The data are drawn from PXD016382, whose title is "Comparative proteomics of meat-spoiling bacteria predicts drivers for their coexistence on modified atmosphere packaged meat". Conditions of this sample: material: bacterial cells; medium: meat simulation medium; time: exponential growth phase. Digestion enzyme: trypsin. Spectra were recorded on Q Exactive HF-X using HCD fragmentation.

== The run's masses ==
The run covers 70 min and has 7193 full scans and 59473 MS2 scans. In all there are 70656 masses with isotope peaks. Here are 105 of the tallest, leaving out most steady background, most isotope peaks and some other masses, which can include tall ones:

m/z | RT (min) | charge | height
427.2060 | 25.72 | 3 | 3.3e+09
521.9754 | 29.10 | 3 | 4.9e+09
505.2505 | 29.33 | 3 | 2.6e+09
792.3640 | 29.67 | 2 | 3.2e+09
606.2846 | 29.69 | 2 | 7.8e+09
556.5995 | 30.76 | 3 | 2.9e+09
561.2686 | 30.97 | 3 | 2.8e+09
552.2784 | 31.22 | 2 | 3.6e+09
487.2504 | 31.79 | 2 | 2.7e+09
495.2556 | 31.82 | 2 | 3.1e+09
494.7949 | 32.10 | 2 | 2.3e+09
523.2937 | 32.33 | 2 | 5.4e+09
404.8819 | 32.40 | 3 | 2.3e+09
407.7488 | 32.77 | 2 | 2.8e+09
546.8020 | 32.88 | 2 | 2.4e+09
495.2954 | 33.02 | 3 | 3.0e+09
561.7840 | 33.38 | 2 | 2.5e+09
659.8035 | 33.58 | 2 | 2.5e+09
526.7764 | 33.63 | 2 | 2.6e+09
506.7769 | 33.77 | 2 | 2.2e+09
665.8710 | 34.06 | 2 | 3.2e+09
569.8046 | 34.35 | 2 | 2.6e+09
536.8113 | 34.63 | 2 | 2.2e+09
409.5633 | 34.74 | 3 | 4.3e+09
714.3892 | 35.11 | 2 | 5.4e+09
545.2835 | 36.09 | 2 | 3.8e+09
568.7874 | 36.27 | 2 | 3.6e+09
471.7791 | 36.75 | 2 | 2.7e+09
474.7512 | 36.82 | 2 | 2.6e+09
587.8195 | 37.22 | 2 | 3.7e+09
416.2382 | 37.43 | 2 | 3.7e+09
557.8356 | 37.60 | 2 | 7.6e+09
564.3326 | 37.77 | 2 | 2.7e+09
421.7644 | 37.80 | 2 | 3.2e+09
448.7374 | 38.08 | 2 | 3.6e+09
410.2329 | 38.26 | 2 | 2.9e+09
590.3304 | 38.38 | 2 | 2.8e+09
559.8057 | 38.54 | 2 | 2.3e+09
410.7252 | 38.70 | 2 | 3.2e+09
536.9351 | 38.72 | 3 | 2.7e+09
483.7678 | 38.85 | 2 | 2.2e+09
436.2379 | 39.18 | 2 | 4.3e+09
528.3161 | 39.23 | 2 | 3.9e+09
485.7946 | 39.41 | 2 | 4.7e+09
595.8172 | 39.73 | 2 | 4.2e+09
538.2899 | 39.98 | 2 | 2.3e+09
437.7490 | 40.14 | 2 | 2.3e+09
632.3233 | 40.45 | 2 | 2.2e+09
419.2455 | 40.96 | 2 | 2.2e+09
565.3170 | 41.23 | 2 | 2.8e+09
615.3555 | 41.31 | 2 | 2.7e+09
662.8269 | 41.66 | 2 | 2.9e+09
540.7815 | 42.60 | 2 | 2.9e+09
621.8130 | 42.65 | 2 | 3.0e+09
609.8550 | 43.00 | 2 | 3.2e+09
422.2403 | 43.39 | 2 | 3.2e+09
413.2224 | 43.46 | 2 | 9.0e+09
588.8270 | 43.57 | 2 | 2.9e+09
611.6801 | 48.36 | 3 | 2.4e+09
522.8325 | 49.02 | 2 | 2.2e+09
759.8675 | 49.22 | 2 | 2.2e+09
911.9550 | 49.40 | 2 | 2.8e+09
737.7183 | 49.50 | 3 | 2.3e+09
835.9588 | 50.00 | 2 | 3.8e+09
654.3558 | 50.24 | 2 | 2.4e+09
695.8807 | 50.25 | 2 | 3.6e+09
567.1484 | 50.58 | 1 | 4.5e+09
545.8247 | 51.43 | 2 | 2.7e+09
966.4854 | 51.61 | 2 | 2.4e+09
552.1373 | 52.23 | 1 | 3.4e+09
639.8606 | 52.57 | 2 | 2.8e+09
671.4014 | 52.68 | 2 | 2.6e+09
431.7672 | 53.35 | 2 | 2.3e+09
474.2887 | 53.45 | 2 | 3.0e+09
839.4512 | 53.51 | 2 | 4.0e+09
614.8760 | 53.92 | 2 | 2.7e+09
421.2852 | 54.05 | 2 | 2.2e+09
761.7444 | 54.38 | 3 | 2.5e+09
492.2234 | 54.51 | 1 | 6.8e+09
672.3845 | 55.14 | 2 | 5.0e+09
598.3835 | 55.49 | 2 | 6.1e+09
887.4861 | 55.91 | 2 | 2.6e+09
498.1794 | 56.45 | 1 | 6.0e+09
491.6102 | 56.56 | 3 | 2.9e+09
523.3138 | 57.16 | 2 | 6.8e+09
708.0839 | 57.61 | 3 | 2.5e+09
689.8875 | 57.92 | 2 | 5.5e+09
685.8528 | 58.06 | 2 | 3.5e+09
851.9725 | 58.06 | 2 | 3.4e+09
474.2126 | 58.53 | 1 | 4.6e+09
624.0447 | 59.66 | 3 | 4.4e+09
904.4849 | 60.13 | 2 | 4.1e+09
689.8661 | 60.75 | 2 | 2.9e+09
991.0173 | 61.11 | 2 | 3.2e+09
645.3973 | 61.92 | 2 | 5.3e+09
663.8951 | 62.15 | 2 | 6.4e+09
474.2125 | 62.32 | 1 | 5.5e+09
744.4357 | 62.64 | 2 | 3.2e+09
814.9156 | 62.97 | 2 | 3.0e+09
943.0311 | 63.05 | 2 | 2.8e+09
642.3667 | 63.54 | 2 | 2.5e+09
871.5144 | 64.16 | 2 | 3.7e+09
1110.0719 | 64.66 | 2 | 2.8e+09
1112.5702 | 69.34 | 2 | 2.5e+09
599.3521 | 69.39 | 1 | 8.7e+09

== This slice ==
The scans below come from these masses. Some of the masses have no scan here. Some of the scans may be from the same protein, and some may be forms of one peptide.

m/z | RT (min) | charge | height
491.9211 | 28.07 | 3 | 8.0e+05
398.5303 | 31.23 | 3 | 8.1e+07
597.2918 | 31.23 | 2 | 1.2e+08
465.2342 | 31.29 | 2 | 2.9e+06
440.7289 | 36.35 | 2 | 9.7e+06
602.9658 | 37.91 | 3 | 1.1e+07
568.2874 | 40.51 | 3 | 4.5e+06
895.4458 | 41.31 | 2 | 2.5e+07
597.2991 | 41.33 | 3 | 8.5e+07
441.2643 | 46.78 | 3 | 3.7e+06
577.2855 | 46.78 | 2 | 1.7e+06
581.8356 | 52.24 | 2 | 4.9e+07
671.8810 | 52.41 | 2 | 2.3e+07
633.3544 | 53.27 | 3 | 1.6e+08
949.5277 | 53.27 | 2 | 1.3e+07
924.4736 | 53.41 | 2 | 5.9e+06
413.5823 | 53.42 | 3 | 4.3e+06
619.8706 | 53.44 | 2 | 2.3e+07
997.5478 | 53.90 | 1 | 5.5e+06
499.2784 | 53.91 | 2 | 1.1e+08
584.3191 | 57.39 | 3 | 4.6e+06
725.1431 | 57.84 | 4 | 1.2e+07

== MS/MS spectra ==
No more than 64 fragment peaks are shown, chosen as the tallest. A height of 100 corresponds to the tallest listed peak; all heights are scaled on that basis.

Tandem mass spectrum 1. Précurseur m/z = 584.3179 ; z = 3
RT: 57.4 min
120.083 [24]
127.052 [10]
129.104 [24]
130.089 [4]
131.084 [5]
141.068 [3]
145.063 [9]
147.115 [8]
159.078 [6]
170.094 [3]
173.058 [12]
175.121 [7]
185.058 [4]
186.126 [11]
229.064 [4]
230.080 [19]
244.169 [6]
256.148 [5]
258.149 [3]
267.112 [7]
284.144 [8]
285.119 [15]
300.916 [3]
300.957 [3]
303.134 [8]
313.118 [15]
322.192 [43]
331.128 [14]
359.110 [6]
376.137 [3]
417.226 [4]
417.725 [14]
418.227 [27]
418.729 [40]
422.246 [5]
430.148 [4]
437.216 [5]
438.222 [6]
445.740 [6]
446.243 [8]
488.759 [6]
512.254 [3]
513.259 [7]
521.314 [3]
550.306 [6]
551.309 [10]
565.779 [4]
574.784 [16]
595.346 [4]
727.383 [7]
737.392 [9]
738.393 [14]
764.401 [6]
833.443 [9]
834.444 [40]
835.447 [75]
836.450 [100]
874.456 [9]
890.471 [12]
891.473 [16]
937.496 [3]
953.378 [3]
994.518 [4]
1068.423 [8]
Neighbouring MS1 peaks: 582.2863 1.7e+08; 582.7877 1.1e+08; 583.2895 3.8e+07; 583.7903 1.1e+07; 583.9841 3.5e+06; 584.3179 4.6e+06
Peak assignments: 147.115 y1, 422.246 y3, 521.314 y4, 764.401 y6, 173.058 b2, 727.383 b7, 874.456 b8, 129.104 y1-H2O, 130.089 y1-NH3, 145.063 a2, 258.149 a3, 120.083 imm(F)
Best hit: GDIRDVAFLNEVFQK
Probability correct: 0.90
Not ruled out: none found
Source protein: UDP-glucose 4-epimerase (galE, A0A7Z8CZ28)

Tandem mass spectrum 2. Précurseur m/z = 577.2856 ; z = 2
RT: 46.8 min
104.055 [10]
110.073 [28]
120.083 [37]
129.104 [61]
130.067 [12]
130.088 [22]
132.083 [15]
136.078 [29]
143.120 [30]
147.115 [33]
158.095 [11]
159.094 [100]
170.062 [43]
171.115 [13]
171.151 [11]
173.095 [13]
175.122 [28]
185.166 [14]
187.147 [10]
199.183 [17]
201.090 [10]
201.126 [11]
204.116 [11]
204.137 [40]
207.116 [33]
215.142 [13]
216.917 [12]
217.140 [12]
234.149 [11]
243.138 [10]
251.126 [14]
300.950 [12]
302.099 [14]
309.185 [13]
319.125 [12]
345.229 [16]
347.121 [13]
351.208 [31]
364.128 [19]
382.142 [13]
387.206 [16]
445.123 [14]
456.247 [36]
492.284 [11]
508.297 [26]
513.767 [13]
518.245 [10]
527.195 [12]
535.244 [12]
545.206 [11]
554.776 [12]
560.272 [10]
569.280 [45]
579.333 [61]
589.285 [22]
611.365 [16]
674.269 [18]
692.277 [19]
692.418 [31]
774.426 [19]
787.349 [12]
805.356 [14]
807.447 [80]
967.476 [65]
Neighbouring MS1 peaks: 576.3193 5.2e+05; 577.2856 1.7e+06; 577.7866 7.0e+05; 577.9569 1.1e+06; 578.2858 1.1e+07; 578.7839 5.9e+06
Peak assignments: 175.122 y1, 345.229 y3, 508.297 y4, 579.333 y5, 692.418 y6, 807.447 y7, 967.476 y8, 347.121 b2, 158.095 y1-NH3, 319.125 a2, 136.078 imm(Y), 159.094 imm(W)
Best hit: WC(cam)DIAYGIR
Probability correct: 0.99
Not ruled out: none found
Source protein: UDP-glucose 4-epimerase (galE, A0A7Z8CZ28)

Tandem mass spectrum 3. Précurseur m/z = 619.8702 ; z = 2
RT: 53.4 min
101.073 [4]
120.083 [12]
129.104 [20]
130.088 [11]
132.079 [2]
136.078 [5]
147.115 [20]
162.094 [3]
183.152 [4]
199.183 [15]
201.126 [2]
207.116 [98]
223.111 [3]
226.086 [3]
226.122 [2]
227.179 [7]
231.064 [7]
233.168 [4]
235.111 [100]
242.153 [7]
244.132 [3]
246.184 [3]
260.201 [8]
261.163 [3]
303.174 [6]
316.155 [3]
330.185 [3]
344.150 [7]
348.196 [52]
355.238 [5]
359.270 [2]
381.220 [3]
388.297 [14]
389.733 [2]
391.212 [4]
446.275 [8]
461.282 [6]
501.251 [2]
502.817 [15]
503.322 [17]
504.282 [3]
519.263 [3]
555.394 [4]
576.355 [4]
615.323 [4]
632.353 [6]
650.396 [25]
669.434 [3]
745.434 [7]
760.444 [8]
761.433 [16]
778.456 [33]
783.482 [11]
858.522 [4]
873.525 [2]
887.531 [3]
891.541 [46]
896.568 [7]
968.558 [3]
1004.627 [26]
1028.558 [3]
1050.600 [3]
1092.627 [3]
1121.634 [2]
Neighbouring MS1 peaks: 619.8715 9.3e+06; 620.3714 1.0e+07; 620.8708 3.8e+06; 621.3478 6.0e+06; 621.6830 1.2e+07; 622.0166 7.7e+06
Peak assignments: 147.115 y1, 260.201 y2, 388.297 y3, 503.322 y4, 650.396 y5, 778.456 y6, 389.733 y6 2+, 891.541 y7, 446.275 y7 2+, 1004.627 y8, 502.817 y8 2+, 576.355 y9 2+, 235.111 b2, 348.196 b3, 461.282 b4, 1092.627 b9, 129.104 y1-H2O, 130.088 y1-NH3, 760.444 y6-H2O, 761.433 y6-NH3, 381.220 y6-NH3 2+, 873.525 y7-H2O, 330.185 b3-H2O, 207.116 a2, 199.183 int. LL-CO, 227.179 int. LL, 233.168 int. FL-CO, 242.153 int. LQ, 244.132 int. DK, 261.163 int. FL, 355.238 int. LLQ, 519.263 int. QFDK, 101.073 imm(Q), 120.083 imm(F)
Best hit: SFLLQFDKLK
Probability correct: 0.99
Not ruled out: none found
Source protein: Antibiotic biosynthesis monooxygenase (CKN69_08205, A0A2R7ZZA3)

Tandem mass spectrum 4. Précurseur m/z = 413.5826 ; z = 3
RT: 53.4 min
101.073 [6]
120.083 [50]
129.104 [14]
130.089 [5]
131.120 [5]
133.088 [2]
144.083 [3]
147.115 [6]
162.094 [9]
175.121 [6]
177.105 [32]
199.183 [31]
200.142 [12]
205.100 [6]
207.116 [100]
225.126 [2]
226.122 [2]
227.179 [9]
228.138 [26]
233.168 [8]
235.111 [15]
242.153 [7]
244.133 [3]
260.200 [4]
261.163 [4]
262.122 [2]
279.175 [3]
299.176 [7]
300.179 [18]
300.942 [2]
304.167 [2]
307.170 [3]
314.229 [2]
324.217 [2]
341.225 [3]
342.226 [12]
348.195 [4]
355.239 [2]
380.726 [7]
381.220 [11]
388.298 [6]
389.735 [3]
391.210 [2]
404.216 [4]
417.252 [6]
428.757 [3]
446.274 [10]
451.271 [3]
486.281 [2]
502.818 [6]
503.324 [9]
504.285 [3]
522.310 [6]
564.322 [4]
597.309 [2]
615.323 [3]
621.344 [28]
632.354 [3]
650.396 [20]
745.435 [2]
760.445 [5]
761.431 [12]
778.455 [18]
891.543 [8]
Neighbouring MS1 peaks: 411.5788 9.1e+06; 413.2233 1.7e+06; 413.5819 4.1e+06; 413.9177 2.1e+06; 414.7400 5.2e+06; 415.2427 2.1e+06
Same neutral mass as scan 3, in a different charge state and at about the same time. Shared peaks include scan 3's y3, y4, y5, y6, y6 2+, y7, y7 2+ and y8 2+.
Peak assignments: 147.115 y1, 260.200 y2, 388.298 y3, 503.324 y4, 650.396 y5, 778.455 y6, 389.735 y6 2+, 891.543 y7, 446.274 y7 2+, 502.818 y8 2+, 235.111 b2, 348.195 b3, 129.104 y1-H2O, 130.089 y1-NH3, 760.445 y6-H2O, 761.431 y6-NH3, 380.726 y6-H2O 2+, 381.220 y6-NH3 2+, 207.116 a2, 199.183 int. LL-CO, 227.179 int. LL, 233.168 int. FL-CO, 242.153 int. LQ, 244.133 int. DK, 261.163 int. FL, 355.239 int. LLQ, 504.285 int. FDKL, 101.073 imm(Q), 120.083 imm(F)
Best hit: SFLLQFDKLK
Probability correct: 0.99
Not ruled out: none found
Source protein: Antibiotic biosynthesis monooxygenase (CKN69_08205, A0A2R7ZZA3)

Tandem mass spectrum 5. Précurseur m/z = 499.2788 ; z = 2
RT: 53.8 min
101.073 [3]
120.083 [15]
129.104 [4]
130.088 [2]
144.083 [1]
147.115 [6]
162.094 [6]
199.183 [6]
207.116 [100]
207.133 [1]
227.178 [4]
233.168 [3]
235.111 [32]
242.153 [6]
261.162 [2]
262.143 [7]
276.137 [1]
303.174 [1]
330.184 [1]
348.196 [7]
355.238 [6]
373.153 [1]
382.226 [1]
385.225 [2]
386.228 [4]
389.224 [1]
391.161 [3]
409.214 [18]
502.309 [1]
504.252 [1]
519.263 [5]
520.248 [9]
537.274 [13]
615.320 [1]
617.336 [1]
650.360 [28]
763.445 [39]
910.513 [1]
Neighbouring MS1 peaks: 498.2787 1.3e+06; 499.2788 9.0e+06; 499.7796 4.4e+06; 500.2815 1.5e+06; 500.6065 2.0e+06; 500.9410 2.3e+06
Relative to scan 3, the neutral mass is about 241.18 Da lighter. Shared peaks include scan 3's b2, b3 and y1. Moved by the same mass: that scan's y4 to 262.143 (y2 here), y5 to 409.214 (y3 here), y6 to 537.274 (y4 here), y7 to 650.360 (y5 here), y8 to 763.445 (y6 here).
Peak assignments: 147.115 y1, 262.143 y2, 409.214 y3, 537.274 y4, 650.360 y5, 763.445 y6, 382.226 y6 2+, 910.513 y7, 235.111 b2, 348.196 b3, 129.104 y1-H2O, 130.088 y1-NH3, 519.263 y4-H2O, 520.248 y4-NH3, 330.184 b3-H2O, 207.116 a2, 199.183 int. LL-CO, 227.178 int. LL, 233.168 int. FL-CO, 242.153 int. LQ, 261.162 int. FL, 276.137 int. QF, 355.238 int. LLQ, 389.224 int. LQF, 502.309 int. FLLQ, 504.252 int. LQFD, 101.073 imm(Q), 120.083 imm(F)
Best hit: SFLLQFDK
Probability correct: 0.99
Not ruled out: none found
Source protein: Antibiotic biosynthesis monooxygenase (CKN69_08205, A0A2R7ZZA3)

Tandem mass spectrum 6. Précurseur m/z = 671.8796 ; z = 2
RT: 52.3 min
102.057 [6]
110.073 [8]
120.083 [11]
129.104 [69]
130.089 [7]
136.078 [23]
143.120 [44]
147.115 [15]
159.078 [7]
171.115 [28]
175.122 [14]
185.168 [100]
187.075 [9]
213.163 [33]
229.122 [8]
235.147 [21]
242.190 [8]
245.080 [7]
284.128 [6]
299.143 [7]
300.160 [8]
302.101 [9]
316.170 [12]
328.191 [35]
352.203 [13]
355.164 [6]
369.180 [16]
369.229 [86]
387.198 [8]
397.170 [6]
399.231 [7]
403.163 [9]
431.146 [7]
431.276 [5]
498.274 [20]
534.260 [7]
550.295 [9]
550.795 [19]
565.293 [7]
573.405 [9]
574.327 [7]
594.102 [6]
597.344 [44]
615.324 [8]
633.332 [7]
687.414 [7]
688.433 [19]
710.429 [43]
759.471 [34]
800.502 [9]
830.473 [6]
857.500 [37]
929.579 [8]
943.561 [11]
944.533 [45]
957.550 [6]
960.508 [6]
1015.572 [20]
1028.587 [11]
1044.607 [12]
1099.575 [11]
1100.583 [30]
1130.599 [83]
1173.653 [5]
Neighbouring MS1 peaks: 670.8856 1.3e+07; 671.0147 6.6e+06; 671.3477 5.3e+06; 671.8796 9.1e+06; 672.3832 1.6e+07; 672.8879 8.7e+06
Peak assignments: 175.122 y1, 369.229 y3, 498.274 y4, 597.344 y5, 710.429 y6, 857.500 y7, 944.533 y8, 1015.572 y9, 1130.599 y10, 213.163 b2, 328.191 b3, 399.231 b4, 633.332 b6, 352.203 y3-NH3, 615.324 b6-H2O, 185.168 a2, 159.078 int. AS, 187.075 int. DA, 229.122 int. ID, 300.160 int. IDA, 102.057 imm(E), 120.083 imm(F)
Best hit: VIDASFIVEPPR
Probability correct: 0.99
Not ruled out: none found
Source protein: Enoyl-CoA hydratase (CKN69_08345, A0A2R7ZZ70)

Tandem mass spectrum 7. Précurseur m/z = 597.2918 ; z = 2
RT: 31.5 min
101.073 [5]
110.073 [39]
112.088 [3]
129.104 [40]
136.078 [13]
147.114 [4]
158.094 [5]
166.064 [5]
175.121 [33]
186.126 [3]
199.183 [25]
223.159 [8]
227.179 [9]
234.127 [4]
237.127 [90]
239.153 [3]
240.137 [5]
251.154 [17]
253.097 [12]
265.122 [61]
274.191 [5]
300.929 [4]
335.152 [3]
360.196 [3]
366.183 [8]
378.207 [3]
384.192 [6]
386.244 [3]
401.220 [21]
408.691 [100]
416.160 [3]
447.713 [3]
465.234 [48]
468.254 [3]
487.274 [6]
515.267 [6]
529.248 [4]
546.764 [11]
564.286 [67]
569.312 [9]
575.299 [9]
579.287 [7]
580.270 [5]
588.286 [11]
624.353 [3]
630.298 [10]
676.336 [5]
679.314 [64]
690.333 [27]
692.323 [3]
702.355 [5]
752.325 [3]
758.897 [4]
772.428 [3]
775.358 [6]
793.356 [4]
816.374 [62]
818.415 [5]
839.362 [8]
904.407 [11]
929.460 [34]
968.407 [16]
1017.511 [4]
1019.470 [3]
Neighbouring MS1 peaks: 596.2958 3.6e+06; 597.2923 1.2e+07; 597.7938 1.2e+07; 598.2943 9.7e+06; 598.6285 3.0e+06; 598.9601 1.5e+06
Peak assignments: 175.121 y1, 401.220 y3, 564.286 y4, 679.314 y5, 816.374 y6, 408.691 y6 2+, 929.460 y7, 465.234 y7 2+, 546.764 y8 2+, 265.122 b2, 378.207 b3, 515.267 b4, 630.298 b5, 793.356 b6, 1019.470 b8, 158.094 y1-NH3, 384.192 y3-NH3, 360.196 b3-H2O, 775.358 b6-H2O, 237.127 a2, 487.274 a4, 588.286 precursor-H2O 2+, 223.159 int. LH-CO, 251.154 int. LH, 253.097 int. HD, 366.183 int. LHD, 416.160 int. HDY, 529.248 int. YLHD, 110.073 imm(H), 112.088 imm(R-NH3), 136.078 imm(Y)
Best hit: TYLHDYPER
Probability correct: 0.99
Not ruled out: none found
Source protein: Antibiotic biosynthesis monooxygenase (CKN69_08205, A0A2R7ZZA3)

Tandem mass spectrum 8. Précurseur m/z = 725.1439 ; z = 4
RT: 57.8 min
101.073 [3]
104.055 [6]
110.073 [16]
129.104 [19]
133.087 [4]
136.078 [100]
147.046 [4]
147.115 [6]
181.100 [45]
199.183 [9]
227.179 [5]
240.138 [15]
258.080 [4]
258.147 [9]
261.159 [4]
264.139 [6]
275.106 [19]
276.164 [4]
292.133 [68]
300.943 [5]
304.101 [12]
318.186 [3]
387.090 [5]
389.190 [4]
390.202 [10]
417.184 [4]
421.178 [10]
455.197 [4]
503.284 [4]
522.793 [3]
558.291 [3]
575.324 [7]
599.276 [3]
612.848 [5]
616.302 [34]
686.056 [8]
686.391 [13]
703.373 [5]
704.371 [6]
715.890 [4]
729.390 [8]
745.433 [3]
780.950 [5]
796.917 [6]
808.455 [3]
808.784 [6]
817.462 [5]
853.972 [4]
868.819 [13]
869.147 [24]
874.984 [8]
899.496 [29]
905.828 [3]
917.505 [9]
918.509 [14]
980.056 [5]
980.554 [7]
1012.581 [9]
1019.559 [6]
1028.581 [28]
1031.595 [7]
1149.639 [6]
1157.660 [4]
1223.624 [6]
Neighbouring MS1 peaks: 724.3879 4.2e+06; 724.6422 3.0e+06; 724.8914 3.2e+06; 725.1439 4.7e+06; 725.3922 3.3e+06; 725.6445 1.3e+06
Peak assignments: 147.115 y1, 390.202 y3, 616.302 y5, 729.390 y6, 899.496 y8, 1012.581 y9, 1149.639 y10, 575.324 y10 2+, 745.433 y13 2+, 780.950 y14 2+, 874.984 y16 2+, 980.056 y18 2+, 1028.581 y19 2+, 686.056 y19 3+, 868.819 y23 3+, 292.133 b2, 455.197 b3, 129.104 y1-H2O, 258.147 y2-H2O, 599.276 y5-NH3, 275.106 b2-NH3, 264.139 a2, 199.183 int. LL-CO, 227.179 int. LL, 421.178 int. YQE, 101.073 imm(Q), 104.055 imm(M), 110.073 imm(H), 136.078 imm(Y), 686.391 y19 3+ iso1, 869.147 y23 3+ iso1, 980.554 y18 2+ iso1
Best hit: YQYQEKPPIGMAVLQHIGLLPENEK as its M+2 isotope
Probability correct: 0.98
Not ruled out: none found
Source protein: Antibiotic biosynthesis monooxygenase (CKN69_08205, A0A2R7ZZA3)

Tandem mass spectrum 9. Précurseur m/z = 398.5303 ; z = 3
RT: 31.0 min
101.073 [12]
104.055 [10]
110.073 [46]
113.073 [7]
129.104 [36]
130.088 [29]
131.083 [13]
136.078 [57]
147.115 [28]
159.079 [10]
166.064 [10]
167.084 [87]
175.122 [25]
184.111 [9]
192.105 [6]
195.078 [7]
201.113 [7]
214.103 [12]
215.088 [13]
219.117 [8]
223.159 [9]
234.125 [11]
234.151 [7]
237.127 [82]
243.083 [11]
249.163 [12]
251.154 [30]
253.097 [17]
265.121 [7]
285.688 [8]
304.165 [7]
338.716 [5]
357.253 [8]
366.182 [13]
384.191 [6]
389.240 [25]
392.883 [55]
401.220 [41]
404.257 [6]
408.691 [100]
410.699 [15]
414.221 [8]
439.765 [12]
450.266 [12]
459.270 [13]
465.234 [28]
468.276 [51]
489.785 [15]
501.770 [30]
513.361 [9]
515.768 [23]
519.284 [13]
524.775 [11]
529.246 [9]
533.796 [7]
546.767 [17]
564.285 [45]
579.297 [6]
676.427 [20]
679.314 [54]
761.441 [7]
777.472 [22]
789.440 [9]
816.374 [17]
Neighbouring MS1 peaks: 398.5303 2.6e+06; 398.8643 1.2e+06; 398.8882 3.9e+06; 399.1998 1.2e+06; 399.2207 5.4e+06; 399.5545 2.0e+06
Same neutral mass as scan 7, in a different charge state and at about the same time. Shared peaks include that scan's y1, y3, y4, y5, y6, y6 2+, y7 2+ and y8 2+.
Peak assignments: 175.122 y1, 304.165 y2, 401.220 y3, 201.113 y3 2+, 564.285 y4, 679.314 y5, 816.374 y6, 408.691 y6 2+, 465.234 y7 2+, 546.767 y8 2+, 265.121 b2, 384.191 y3-NH3, 237.127 a2, 223.159 int. LH-CO, 251.154 int. LH, 253.097 int. HD, 366.182 int. LHD, 414.221 int. YLH, 529.246 int. YLHD, 110.073 imm(H), 136.078 imm(Y)
Best hit: TYLHDYPER
Probability correct: 0.99
Not ruled out: none found
Source protein: Antibiotic biosynthesis monooxygenase (CKN69_08205, A0A2R7ZZA3)
Likely interfering peptide: QMGTTYRPLK, charge 3, m/z 398.89; its peaks: 147.115 y1, 357.253 y3, 513.361 y4, 676.427 y5, 777.472 y6

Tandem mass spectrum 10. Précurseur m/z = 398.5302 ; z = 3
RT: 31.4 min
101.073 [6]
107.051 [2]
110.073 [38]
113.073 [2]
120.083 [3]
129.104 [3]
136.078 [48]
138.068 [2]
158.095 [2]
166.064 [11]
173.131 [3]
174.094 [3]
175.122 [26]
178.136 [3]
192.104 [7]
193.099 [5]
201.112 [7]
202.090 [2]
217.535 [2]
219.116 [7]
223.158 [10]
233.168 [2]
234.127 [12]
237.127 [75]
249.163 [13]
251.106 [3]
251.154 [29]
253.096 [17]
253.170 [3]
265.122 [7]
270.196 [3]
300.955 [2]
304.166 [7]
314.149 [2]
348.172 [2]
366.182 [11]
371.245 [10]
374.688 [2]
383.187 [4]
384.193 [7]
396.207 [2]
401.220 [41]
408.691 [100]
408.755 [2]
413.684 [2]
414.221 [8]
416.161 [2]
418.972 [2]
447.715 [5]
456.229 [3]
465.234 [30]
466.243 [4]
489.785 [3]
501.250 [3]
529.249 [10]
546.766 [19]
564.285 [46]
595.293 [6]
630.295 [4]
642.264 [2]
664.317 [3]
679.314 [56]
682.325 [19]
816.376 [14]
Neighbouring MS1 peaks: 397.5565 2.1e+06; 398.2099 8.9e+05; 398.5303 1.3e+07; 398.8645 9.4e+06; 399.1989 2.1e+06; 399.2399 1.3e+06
Same neutral mass as scan 7, in a different charge state and at about the same time. The peaks in common include that scan's y1, y3, y4, y5, y6, y6 2+, y7 2+ and y8 2+.
Peak assignments: 175.122 y1, 304.166 y2, 401.220 y3, 201.112 y3 2+, 564.285 y4, 679.314 y5, 816.376 y6, 408.691 y6 2+, 465.234 y7 2+, 546.766 y8 2+, 265.122 b2, 630.295 b5, 158.095 y1-NH3, 384.193 y3-NH3, 456.229 y7-H2O 2+, 237.127 a2, 223.158 int. LH-CO, 251.154 int. LH, 253.096 int. HD, 366.182 int. LHD, 414.221 int. YLH, 416.161 int. HDY, 529.249 int. YLHD, 110.073 imm(H), 136.078 imm(Y)
Best hit: TYLHDYPER
Probability correct: 0.99
Not ruled out: none found
Source protein: Antibiotic biosynthesis monooxygenase (CKN69_08205, A0A2R7ZZA3)

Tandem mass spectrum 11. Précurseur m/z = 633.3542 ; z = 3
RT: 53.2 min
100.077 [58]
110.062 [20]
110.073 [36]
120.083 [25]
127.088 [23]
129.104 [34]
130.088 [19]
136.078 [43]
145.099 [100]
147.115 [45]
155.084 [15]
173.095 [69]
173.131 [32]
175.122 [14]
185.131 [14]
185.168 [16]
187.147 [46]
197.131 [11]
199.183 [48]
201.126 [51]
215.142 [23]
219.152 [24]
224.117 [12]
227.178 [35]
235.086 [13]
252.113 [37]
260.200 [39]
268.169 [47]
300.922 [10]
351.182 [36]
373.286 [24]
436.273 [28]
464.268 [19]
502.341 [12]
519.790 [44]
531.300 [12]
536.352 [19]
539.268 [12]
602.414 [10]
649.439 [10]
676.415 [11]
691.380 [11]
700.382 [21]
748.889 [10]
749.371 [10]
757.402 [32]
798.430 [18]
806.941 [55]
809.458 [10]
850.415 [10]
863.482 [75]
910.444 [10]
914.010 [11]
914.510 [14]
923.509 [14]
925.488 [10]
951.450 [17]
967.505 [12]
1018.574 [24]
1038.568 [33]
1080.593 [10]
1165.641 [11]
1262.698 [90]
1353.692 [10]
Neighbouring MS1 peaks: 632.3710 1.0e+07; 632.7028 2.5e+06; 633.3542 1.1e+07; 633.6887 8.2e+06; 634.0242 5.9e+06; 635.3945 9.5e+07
Peak assignments: 147.115 y1, 260.200 y2, 373.286 y3, 187.147 y3 2+, 536.352 y4, 649.439 y5, 923.509 y7, 1165.641 y9, 1262.698 y10, 700.382 y11 2+, 757.402 y12 2+, 806.941 y13 2+, 863.482 y14 2+, 914.010 y15 2+, 173.095 b2, 129.104 y1-H2O, 130.088 y1-NH3, 691.380 y11-H2O 2+, 748.889 y12-NH3 2+, 798.430 y13-NH3 2+, 155.084 b2-H2O, 268.169 b3-H2O, 145.099 a2, 197.131 int. TL-H2O, 199.183 int. LL-CO, 215.142 int. TL, 224.117 int. NH-CO, 227.178 int. LL, 252.113 int. NH, 351.182 int. VNH, 464.268 int. LVNH, 110.073 imm(H), 136.078 imm(Y), 914.510 y15 2+ iso1
Best hit: ATLVNHPELNC(cam)LYLLK
Probability correct: 0.99
Not ruled out: none found
Source protein: Antibiotic biosynthesis monooxygenase (CKN69_08205, A0A2R7ZZA3)

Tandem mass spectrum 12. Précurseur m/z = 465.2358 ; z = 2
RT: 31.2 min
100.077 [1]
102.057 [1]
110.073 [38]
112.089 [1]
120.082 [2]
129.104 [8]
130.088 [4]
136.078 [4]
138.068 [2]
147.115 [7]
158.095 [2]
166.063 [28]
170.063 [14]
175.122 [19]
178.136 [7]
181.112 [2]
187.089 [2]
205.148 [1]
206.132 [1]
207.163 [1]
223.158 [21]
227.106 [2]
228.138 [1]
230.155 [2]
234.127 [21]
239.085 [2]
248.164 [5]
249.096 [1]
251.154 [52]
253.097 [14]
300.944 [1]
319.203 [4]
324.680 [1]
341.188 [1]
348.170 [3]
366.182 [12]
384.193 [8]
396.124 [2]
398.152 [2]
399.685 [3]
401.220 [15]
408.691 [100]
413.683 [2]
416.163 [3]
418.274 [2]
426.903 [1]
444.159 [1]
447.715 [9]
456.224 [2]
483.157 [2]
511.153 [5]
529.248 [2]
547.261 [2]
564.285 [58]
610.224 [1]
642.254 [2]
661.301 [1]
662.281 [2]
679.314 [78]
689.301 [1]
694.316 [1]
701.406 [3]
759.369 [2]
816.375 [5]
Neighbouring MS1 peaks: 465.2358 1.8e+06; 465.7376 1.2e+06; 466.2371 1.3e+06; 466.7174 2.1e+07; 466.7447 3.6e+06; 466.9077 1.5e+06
Compared with scan 10, the neutral mass is about 264.11 Da lighter. Shared peaks include that scan's y1, y3, y4, y5, y6 and y6 2+. Moved by the same mass: scan 10's b5 to 366.182 (b3 here).
Peak assignments: 175.122 y1, 401.220 y3, 564.285 y4, 679.314 y5, 816.375 y6, 408.691 y6 2+, 251.154 b2, 366.182 b3, 529.248 b4, 158.095 y1-NH3, 384.193 y3-NH3, 547.261 y4-NH3, 661.301 y5-H2O, 662.281 y5-NH3, 399.685 y6-H2O 2+, 348.170 b3-H2O, 223.158 a2, 456.224 precursor-H2O 2+, 227.106 int. PE, 253.097 int. HD, 416.163 int. HDY, 102.057 imm(E), 110.073 imm(H), 112.089 imm(R-NH3), 136.078 imm(Y)
Best hit: LHDYPER
Probability correct: 0.99
Not ruled out: none found
Source protein: Antibiotic biosynthesis monooxygenase (CKN69_08205, A0A2R7ZZA3)

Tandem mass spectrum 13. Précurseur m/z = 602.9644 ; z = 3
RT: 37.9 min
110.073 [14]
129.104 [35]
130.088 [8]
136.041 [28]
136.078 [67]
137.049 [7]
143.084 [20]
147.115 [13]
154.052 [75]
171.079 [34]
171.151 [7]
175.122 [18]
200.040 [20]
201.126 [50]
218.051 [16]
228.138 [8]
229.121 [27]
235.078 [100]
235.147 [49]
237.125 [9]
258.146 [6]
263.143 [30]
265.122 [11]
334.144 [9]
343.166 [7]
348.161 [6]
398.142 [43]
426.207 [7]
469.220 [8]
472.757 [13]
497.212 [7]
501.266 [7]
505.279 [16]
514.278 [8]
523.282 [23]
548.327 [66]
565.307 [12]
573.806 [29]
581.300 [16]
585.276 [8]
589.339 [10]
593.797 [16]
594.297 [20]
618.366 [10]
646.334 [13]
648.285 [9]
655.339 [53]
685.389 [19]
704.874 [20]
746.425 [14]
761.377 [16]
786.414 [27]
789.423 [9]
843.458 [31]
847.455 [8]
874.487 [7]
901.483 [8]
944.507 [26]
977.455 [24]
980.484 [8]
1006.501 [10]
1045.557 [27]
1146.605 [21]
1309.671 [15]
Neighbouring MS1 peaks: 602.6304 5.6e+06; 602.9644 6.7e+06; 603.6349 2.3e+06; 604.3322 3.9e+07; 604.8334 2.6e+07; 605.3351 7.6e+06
Peak assignments: 175.122 y1, 548.327 y4, 685.389 y5, 843.458 y7, 944.507 y8, 472.757 y8 2+, 1045.557 y9, 523.282 y9 2+, 1146.605 y10, 573.806 y10 2+, 1309.671 y11, 655.339 y11 2+, 704.874 y12 2+, 786.414 y13 2+, 235.078 b2, 398.142 b3, 497.212 b4, 514.278 y9-H2O 2+, 646.334 y11-H2O 2+, 171.079 b2-CH4SO, 334.144 b3-CH4SO, 469.220 a4, 581.300 precursor-CH4SO 3+, 235.147 int. YV-CO, 237.125 int. YT-CO, 263.143 int. YV, 265.122 int. YT, 426.207 int. YVY, 110.073 imm(H), 136.078 imm(Y)
Best hit: SM(ox)YVYTTTGTHPYLR as its M+1 isotope
Probability correct: 0.99
Not ruled out: none found
Source protein: Antibiotic biosynthesis monooxygenase (CKN69_08205, A0A2R7ZZA3)

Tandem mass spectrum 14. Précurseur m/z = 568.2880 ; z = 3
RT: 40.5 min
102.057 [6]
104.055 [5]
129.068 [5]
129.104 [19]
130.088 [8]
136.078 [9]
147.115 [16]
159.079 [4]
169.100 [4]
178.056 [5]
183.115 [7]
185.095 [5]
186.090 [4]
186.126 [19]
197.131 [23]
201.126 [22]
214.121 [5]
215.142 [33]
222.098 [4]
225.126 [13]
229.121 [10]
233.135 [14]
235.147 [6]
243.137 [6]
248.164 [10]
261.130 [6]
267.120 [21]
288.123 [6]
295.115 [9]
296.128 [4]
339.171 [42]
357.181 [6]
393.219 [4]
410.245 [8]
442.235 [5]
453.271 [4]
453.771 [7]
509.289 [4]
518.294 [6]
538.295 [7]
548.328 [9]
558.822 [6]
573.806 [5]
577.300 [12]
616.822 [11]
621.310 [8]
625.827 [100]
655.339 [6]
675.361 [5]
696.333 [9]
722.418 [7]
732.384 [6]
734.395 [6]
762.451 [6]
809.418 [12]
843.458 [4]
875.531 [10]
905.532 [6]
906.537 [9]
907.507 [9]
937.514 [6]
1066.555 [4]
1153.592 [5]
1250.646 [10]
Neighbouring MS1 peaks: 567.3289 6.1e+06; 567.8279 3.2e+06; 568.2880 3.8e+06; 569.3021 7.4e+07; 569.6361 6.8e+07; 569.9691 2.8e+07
Peak assignments: 548.328 y4, 843.458 y7, 573.806 y10 2+, 655.339 y11 2+, 295.115 b2, 267.120 a2, 104.055 imm(M), 136.078 imm(Y)
Best hit: MYVYTTTGTHPYLR
Probability correct: 0.70
Not ruled out: none found
Source protein: Antibiotic biosynthesis monooxygenase (CKN69_08205, A0A2R7ZZA3), if the peptide is right

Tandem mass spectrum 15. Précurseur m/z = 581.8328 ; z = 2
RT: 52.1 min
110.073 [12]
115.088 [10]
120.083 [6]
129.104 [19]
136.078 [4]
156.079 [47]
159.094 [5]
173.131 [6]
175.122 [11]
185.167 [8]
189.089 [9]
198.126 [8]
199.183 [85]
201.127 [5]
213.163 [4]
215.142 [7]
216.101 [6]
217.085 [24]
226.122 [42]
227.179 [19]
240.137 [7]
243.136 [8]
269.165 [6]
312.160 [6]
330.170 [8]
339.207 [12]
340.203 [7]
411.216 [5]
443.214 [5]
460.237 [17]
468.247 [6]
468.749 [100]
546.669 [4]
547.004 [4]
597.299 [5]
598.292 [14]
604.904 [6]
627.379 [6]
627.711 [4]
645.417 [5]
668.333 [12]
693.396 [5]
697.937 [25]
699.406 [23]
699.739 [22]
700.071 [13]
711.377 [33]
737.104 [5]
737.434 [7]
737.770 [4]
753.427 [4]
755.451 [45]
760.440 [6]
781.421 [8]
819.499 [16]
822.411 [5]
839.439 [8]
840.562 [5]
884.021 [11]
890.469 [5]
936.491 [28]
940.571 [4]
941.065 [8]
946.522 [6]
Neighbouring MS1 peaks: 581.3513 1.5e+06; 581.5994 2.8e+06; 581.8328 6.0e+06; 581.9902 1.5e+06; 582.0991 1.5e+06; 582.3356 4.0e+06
Peak assignments: 156.079 y1, 269.165 y2, 340.203 y3, 598.292 y5, 711.377 y6, 839.439 y7, 936.491 y8, 468.749 y8 2+, 227.179 b2, 822.411 y7-NH3, 411.216 y7-H2O 2+, 460.237 y8-NH3 2+, 199.183 a2, 198.126 int. PQ-CO, 215.142 int. IE-CO, 226.122 int. PQ, 243.136 int. IE, 339.207 int. IPQ, 597.299 int. PQIEE, 668.333 int. PQIEEA, 110.073 imm(H)
Best hit: LIPQIEEALH
Probability correct: 0.95
Not ruled out: none found
Source protein: Enoyl-CoA hydratase (CKN69_08345, A0A2R7ZZ70)

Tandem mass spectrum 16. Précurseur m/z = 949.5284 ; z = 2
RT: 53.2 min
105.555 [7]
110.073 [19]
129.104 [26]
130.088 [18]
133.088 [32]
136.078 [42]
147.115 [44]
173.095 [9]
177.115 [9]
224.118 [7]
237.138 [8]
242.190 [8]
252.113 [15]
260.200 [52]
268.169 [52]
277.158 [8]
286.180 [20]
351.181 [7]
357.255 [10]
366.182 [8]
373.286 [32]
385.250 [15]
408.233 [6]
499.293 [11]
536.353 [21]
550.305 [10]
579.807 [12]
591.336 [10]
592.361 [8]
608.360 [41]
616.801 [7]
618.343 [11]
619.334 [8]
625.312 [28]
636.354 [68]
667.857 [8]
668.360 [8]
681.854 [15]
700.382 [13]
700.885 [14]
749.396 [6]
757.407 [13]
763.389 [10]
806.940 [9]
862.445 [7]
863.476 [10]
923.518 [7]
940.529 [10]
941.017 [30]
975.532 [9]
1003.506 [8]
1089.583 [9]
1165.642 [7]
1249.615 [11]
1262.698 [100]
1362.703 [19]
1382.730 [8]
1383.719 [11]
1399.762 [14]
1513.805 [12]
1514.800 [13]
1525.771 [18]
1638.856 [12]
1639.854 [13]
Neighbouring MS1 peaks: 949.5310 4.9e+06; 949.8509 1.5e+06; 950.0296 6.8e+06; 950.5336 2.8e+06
Same neutral mass as scan 11, at another charge and at about the same time. The peaks in common include scan 11's y4, y7, y9, y10, y11 2+, y12 2+, y13 2+ and y14 2+.
Peak assignments: 147.115 y1, 260.200 y2, 373.286 y3, 536.353 y4, 923.518 y7, 1165.642 y9, 1262.698 y10, 1399.762 y11, 700.382 y11 2+, 1513.805 y12, 757.407 y12 2+, 806.940 y13 2+, 863.476 y14 2+, 173.095 b2, 286.180 b3, 385.250 b4, 499.293 b5, 636.354 b6, 862.445 b8, 975.532 b9, 1089.583 b10, 1249.615 b11, 625.312 b11 2+, 1362.703 b12, 681.854 b12 2+, 1525.771 b13, 763.389 b13 2+, 1638.856 b14, 129.104 y1-H2O, 130.088 y1-NH3, 242.190 y2-H2O, 1382.730 y11-NH3, 268.169 b3-H2O, 618.343 b6-H2O, 619.334 b6-NH3, 616.801 b11-NH3 2+, 357.255 a4, 608.360 a6, 940.529 precursor-H2O 2+, 941.017 precursor-NH3 2+, 224.118 int. NH-CO, 252.113 int. NH, 277.158 int. LY, 351.181 int. VNH, 110.073 imm(H), 136.078 imm(Y), 700.885 y11 2+ iso1, 1514.800 y12 iso1, 1639.854 b14 iso1
Best hit: ATLVNHPELNC(cam)LYLLK
Probability correct: 0.99
Not ruled out: none found
Source protein: Antibiotic biosynthesis monooxygenase (CKN69_08205, A0A2R7ZZA3)

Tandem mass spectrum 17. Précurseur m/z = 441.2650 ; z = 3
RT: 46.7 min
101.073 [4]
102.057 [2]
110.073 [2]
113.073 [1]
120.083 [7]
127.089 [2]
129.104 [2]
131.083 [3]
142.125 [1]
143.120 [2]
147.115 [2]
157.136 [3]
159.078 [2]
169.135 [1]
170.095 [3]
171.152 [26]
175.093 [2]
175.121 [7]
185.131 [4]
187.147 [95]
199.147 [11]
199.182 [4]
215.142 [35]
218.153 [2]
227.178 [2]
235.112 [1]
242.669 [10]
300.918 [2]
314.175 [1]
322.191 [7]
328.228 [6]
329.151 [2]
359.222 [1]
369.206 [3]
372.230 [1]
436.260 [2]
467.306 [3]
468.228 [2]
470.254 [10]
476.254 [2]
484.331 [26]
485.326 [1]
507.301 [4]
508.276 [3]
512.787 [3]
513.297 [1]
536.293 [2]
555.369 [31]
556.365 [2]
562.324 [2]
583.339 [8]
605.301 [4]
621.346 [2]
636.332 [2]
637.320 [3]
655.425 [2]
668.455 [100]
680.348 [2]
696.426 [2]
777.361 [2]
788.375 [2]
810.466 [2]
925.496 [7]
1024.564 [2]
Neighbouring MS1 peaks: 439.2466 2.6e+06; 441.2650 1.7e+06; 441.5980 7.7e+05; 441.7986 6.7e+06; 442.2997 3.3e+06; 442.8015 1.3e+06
Peak assignments: 175.121 y1, 369.206 y3, 470.254 y4, 583.339 y5, 696.426 y6, 810.466 y7, 925.496 y8, 1024.564 y9, 512.787 y9 2+, 562.324 y10 2+, 199.147 b2, 171.152 a2, 110.073 imm(H)
Best hit: VVVVDNLLTGHR
Probability correct: 0.99
Not ruled out: none found
Source protein: UDP-glucose 4-epimerase (galE, A0A7Z8CZ28)
Likely interfering peptide: TIIAPVLR, charge 2, m/z 441.80; its peaks: 215.142 b2, 328.228 b3, 484.331 y4, 555.369 y5, 668.455 y6

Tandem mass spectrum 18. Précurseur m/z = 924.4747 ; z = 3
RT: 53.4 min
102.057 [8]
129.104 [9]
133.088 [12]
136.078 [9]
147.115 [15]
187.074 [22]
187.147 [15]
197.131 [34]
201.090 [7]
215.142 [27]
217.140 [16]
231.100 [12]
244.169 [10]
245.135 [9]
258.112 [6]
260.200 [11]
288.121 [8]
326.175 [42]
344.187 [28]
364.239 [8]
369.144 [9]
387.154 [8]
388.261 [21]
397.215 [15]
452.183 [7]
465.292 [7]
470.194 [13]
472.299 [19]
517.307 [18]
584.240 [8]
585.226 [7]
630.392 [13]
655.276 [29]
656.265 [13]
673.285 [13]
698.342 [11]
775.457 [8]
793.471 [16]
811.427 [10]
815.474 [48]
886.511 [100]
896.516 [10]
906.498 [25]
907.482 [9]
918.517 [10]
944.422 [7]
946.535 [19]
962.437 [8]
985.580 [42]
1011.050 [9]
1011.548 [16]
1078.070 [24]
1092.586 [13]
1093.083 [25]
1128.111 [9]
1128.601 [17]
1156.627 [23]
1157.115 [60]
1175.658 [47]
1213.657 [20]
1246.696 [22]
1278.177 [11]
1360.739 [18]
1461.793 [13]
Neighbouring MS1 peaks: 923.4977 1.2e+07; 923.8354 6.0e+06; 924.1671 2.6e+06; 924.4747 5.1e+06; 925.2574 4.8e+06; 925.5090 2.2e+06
Peak assignments: none
Best hit: not identified

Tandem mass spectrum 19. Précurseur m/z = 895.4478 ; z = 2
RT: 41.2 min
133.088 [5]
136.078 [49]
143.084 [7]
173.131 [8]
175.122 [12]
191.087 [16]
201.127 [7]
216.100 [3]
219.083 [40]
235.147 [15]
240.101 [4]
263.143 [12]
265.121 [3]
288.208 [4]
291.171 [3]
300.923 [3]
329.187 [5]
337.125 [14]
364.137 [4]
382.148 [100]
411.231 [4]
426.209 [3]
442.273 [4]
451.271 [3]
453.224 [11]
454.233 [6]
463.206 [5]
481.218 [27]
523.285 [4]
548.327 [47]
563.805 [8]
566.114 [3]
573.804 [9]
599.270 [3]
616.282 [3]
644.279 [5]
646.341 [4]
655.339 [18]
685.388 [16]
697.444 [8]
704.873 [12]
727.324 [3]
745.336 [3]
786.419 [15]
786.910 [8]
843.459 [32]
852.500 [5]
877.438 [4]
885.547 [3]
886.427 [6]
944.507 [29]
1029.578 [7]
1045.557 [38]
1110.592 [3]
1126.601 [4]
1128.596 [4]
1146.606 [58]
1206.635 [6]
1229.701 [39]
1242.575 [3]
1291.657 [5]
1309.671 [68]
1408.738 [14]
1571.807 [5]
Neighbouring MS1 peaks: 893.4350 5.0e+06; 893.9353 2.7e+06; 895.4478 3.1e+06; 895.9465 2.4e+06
Peak assignments: 175.122 y1, 288.208 y2, 451.271 y3, 548.327 y4, 685.388 y5, 843.459 y7, 944.507 y8, 1045.557 y9, 523.285 y9 2+, 1146.606 y10, 573.804 y10 2+, 1309.671 y11, 655.339 y11 2+, 1408.738 y12, 704.873 y12 2+, 1571.807 y13, 219.083 b2, 382.148 b3, 481.218 b4, 644.279 b5, 745.336 b6, 1128.596 y10-H2O, 1291.657 y11-H2O, 364.137 b3-H2O, 463.206 b4-H2O, 727.324 b6-H2O, 191.087 a2, 453.224 a4, 235.147 int. YV-CO, 263.143 int. YV, 265.121 int. YT, 426.209 int. YVY, 136.078 imm(Y)
Best hit: SMYVYTTTGTHPYLR
Probability correct: 0.99
Not ruled out: none found
Source protein: Antibiotic biosynthesis monooxygenase (CKN69_08205, A0A2R7ZZA3)

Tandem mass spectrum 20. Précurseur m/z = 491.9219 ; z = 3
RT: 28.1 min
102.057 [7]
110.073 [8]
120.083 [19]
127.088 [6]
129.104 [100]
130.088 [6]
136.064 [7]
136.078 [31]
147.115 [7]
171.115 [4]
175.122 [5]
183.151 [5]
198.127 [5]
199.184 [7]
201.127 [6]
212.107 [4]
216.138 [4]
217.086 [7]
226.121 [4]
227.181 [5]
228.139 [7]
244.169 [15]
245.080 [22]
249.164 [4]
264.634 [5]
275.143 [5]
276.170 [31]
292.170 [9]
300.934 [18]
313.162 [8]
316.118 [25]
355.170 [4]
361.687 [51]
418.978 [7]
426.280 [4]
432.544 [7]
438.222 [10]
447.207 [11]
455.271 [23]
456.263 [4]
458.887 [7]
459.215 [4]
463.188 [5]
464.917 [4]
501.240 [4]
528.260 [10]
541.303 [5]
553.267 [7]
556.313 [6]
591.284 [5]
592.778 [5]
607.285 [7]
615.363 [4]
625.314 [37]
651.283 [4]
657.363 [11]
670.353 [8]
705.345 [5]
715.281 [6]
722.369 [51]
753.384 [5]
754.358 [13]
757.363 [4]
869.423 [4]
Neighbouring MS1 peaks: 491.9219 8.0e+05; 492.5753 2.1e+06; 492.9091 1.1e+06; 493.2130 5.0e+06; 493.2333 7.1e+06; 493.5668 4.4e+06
Peak assignments: 147.115 y1, 244.169 y2, 455.271 y4, 228.139 y4 2+, 556.313 y5, 657.363 y6, 216.138 b2, 426.280 b4, 541.303 b5, 670.353 b6, 129.104 y1-H2O, 130.088 y1-NH3, 198.127 b2-H2O, 753.384 b7-CH4SO, 501.240 b9-H2O 2+, 607.285 b11-NH3 2+, 102.057 imm(E)
Best hit: KSPIDEM(ox)TTPNPK
Probability correct: 0.90
Not ruled out: none found
Source protein: UDP-glucose 4-epimerase (galE, A0A7Z8CZ28)

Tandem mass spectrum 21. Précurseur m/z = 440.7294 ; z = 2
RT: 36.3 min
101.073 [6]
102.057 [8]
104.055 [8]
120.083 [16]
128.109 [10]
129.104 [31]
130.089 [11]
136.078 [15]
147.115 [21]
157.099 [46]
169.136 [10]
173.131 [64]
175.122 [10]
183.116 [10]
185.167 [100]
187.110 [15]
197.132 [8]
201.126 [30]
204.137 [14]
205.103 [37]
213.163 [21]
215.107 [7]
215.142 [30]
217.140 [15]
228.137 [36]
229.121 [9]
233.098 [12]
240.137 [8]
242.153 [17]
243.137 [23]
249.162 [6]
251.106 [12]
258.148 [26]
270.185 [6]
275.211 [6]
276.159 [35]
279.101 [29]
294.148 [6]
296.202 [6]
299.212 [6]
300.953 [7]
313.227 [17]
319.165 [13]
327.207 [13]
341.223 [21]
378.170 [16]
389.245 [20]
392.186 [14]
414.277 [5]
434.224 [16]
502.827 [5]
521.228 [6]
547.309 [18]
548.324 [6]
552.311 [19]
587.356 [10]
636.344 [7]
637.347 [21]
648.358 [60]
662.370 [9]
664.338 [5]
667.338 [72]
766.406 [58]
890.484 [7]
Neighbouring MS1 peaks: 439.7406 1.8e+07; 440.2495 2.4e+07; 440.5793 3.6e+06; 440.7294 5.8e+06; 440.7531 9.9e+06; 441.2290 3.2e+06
Peak assignments: 175.122 y1, 434.224 y3, 547.309 y4, 648.358 y5, 233.098 b2, 205.103 a2, 101.073 imm(Q), 104.055 imm(M)
Best hit: TMTLMQR
Probability correct: 0.90
Not ruled out: none found
Source protein: Antibiotic biosynthesis monooxygenase (CKN69_08205, A0A2R7ZZA3)
Likely interfering peptide: IVDYIEK, charge 2, m/z 440.25; its peaks: 147.115 y1, 213.163 b2, 276.159 y2, 389.245 y3, 552.311 y4, 667.338 y5, 766.406 y6

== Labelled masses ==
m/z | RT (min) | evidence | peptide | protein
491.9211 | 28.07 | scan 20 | KSPIDEM(ox)TTPNPK | galE
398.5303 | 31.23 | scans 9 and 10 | TYLHDYPER | Antibiotic biosynthesis monooxygenase (A0A2R7ZZA3)
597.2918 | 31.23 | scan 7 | TYLHDYPER | Antibiotic biosynthesis monooxygenase (A0A2R7ZZA3)
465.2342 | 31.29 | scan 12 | LHDYPER | Antibiotic biosynthesis monooxygenase (A0A2R7ZZA3)
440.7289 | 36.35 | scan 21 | TMTLMQR | Antibiotic biosynthesis monooxygenase (A0A2R7ZZA3)
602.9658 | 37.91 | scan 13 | SM(ox)YVYTTTGTHPYLR as its M+1 isotope | Antibiotic biosynthesis monooxygenase (A0A2R7ZZA3)
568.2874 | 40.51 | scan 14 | MYVYTTTGTHPYLR (uncertain) | Antibiotic biosynthesis monooxygenase (A0A2R7ZZA3), if the peptide is right
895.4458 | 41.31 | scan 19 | SMYVYTTTGTHPYLR | Antibiotic biosynthesis monooxygenase (A0A2R7ZZA3)
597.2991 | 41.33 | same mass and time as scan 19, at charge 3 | SMYVYTTTGTHPYLR | Antibiotic biosynthesis monooxygenase (A0A2R7ZZA3)
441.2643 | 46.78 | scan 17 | VVVVDNLLTGHR | galE
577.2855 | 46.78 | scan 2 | WC(cam)DIAYGIR | galE
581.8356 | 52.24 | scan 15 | LIPQIEEALH | Enoyl-CoA hydratase (A0A2R7ZZ70)
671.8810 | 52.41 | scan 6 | VIDASFIVEPPR | Enoyl-CoA hydratase (A0A2R7ZZ70)
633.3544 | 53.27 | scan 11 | ATLVNHPELNC(cam)LYLLK | Antibiotic biosynthesis monooxygenase (A0A2R7ZZA3)
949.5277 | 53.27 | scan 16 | ATLVNHPELNC(cam)LYLLK | Antibiotic biosynthesis monooxygenase (A0A2R7ZZA3)
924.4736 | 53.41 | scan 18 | unknown | -
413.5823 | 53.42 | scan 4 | SFLLQFDKLK | Antibiotic biosynthesis monooxygenase (A0A2R7ZZA3)
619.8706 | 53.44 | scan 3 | SFLLQFDKLK | Antibiotic biosynthesis monooxygenase (A0A2R7ZZA3)
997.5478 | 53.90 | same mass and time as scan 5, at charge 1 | SFLLQFDK | Antibiotic biosynthesis monooxygenase (A0A2R7ZZA3)
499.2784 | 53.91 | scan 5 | SFLLQFDK | Antibiotic biosynthesis monooxygenase (A0A2R7ZZA3)
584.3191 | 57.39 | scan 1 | GDIRDVAFLNEVFQK | galE
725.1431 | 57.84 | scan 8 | YQYQEKPPIGMAVLQHIGLLPENEK as its M+2 isotope | Antibiotic biosynthesis monooxygenase (A0A2R7ZZA3)

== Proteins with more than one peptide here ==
- Scans 1, 2, 17 and 20: 4 peptides of UDP-glucose 4-epimerase (galE, A0A7Z8CZ28). These scans cover residues 27-38, 50-64, 126-138 and 154-162 of its 329 residues.
- Scans 3, 4, 5, 7, 8, 9, 10, 11, 12, 13, 16, 19 and 21: 8 peptides of Antibiotic biosynthesis monooxygenase (CKN69_08205, A0A2R7ZZA3). These scans cover residues 2-32 and 61-111 of its 165 residues. Scan 14 may belong here too.
- Scans 6 and 15: 2 peptides of Enoyl-CoA hydratase (CKN69_08345, A0A2R7ZZ70). These scans cover residues 132-153 of its 153 residues.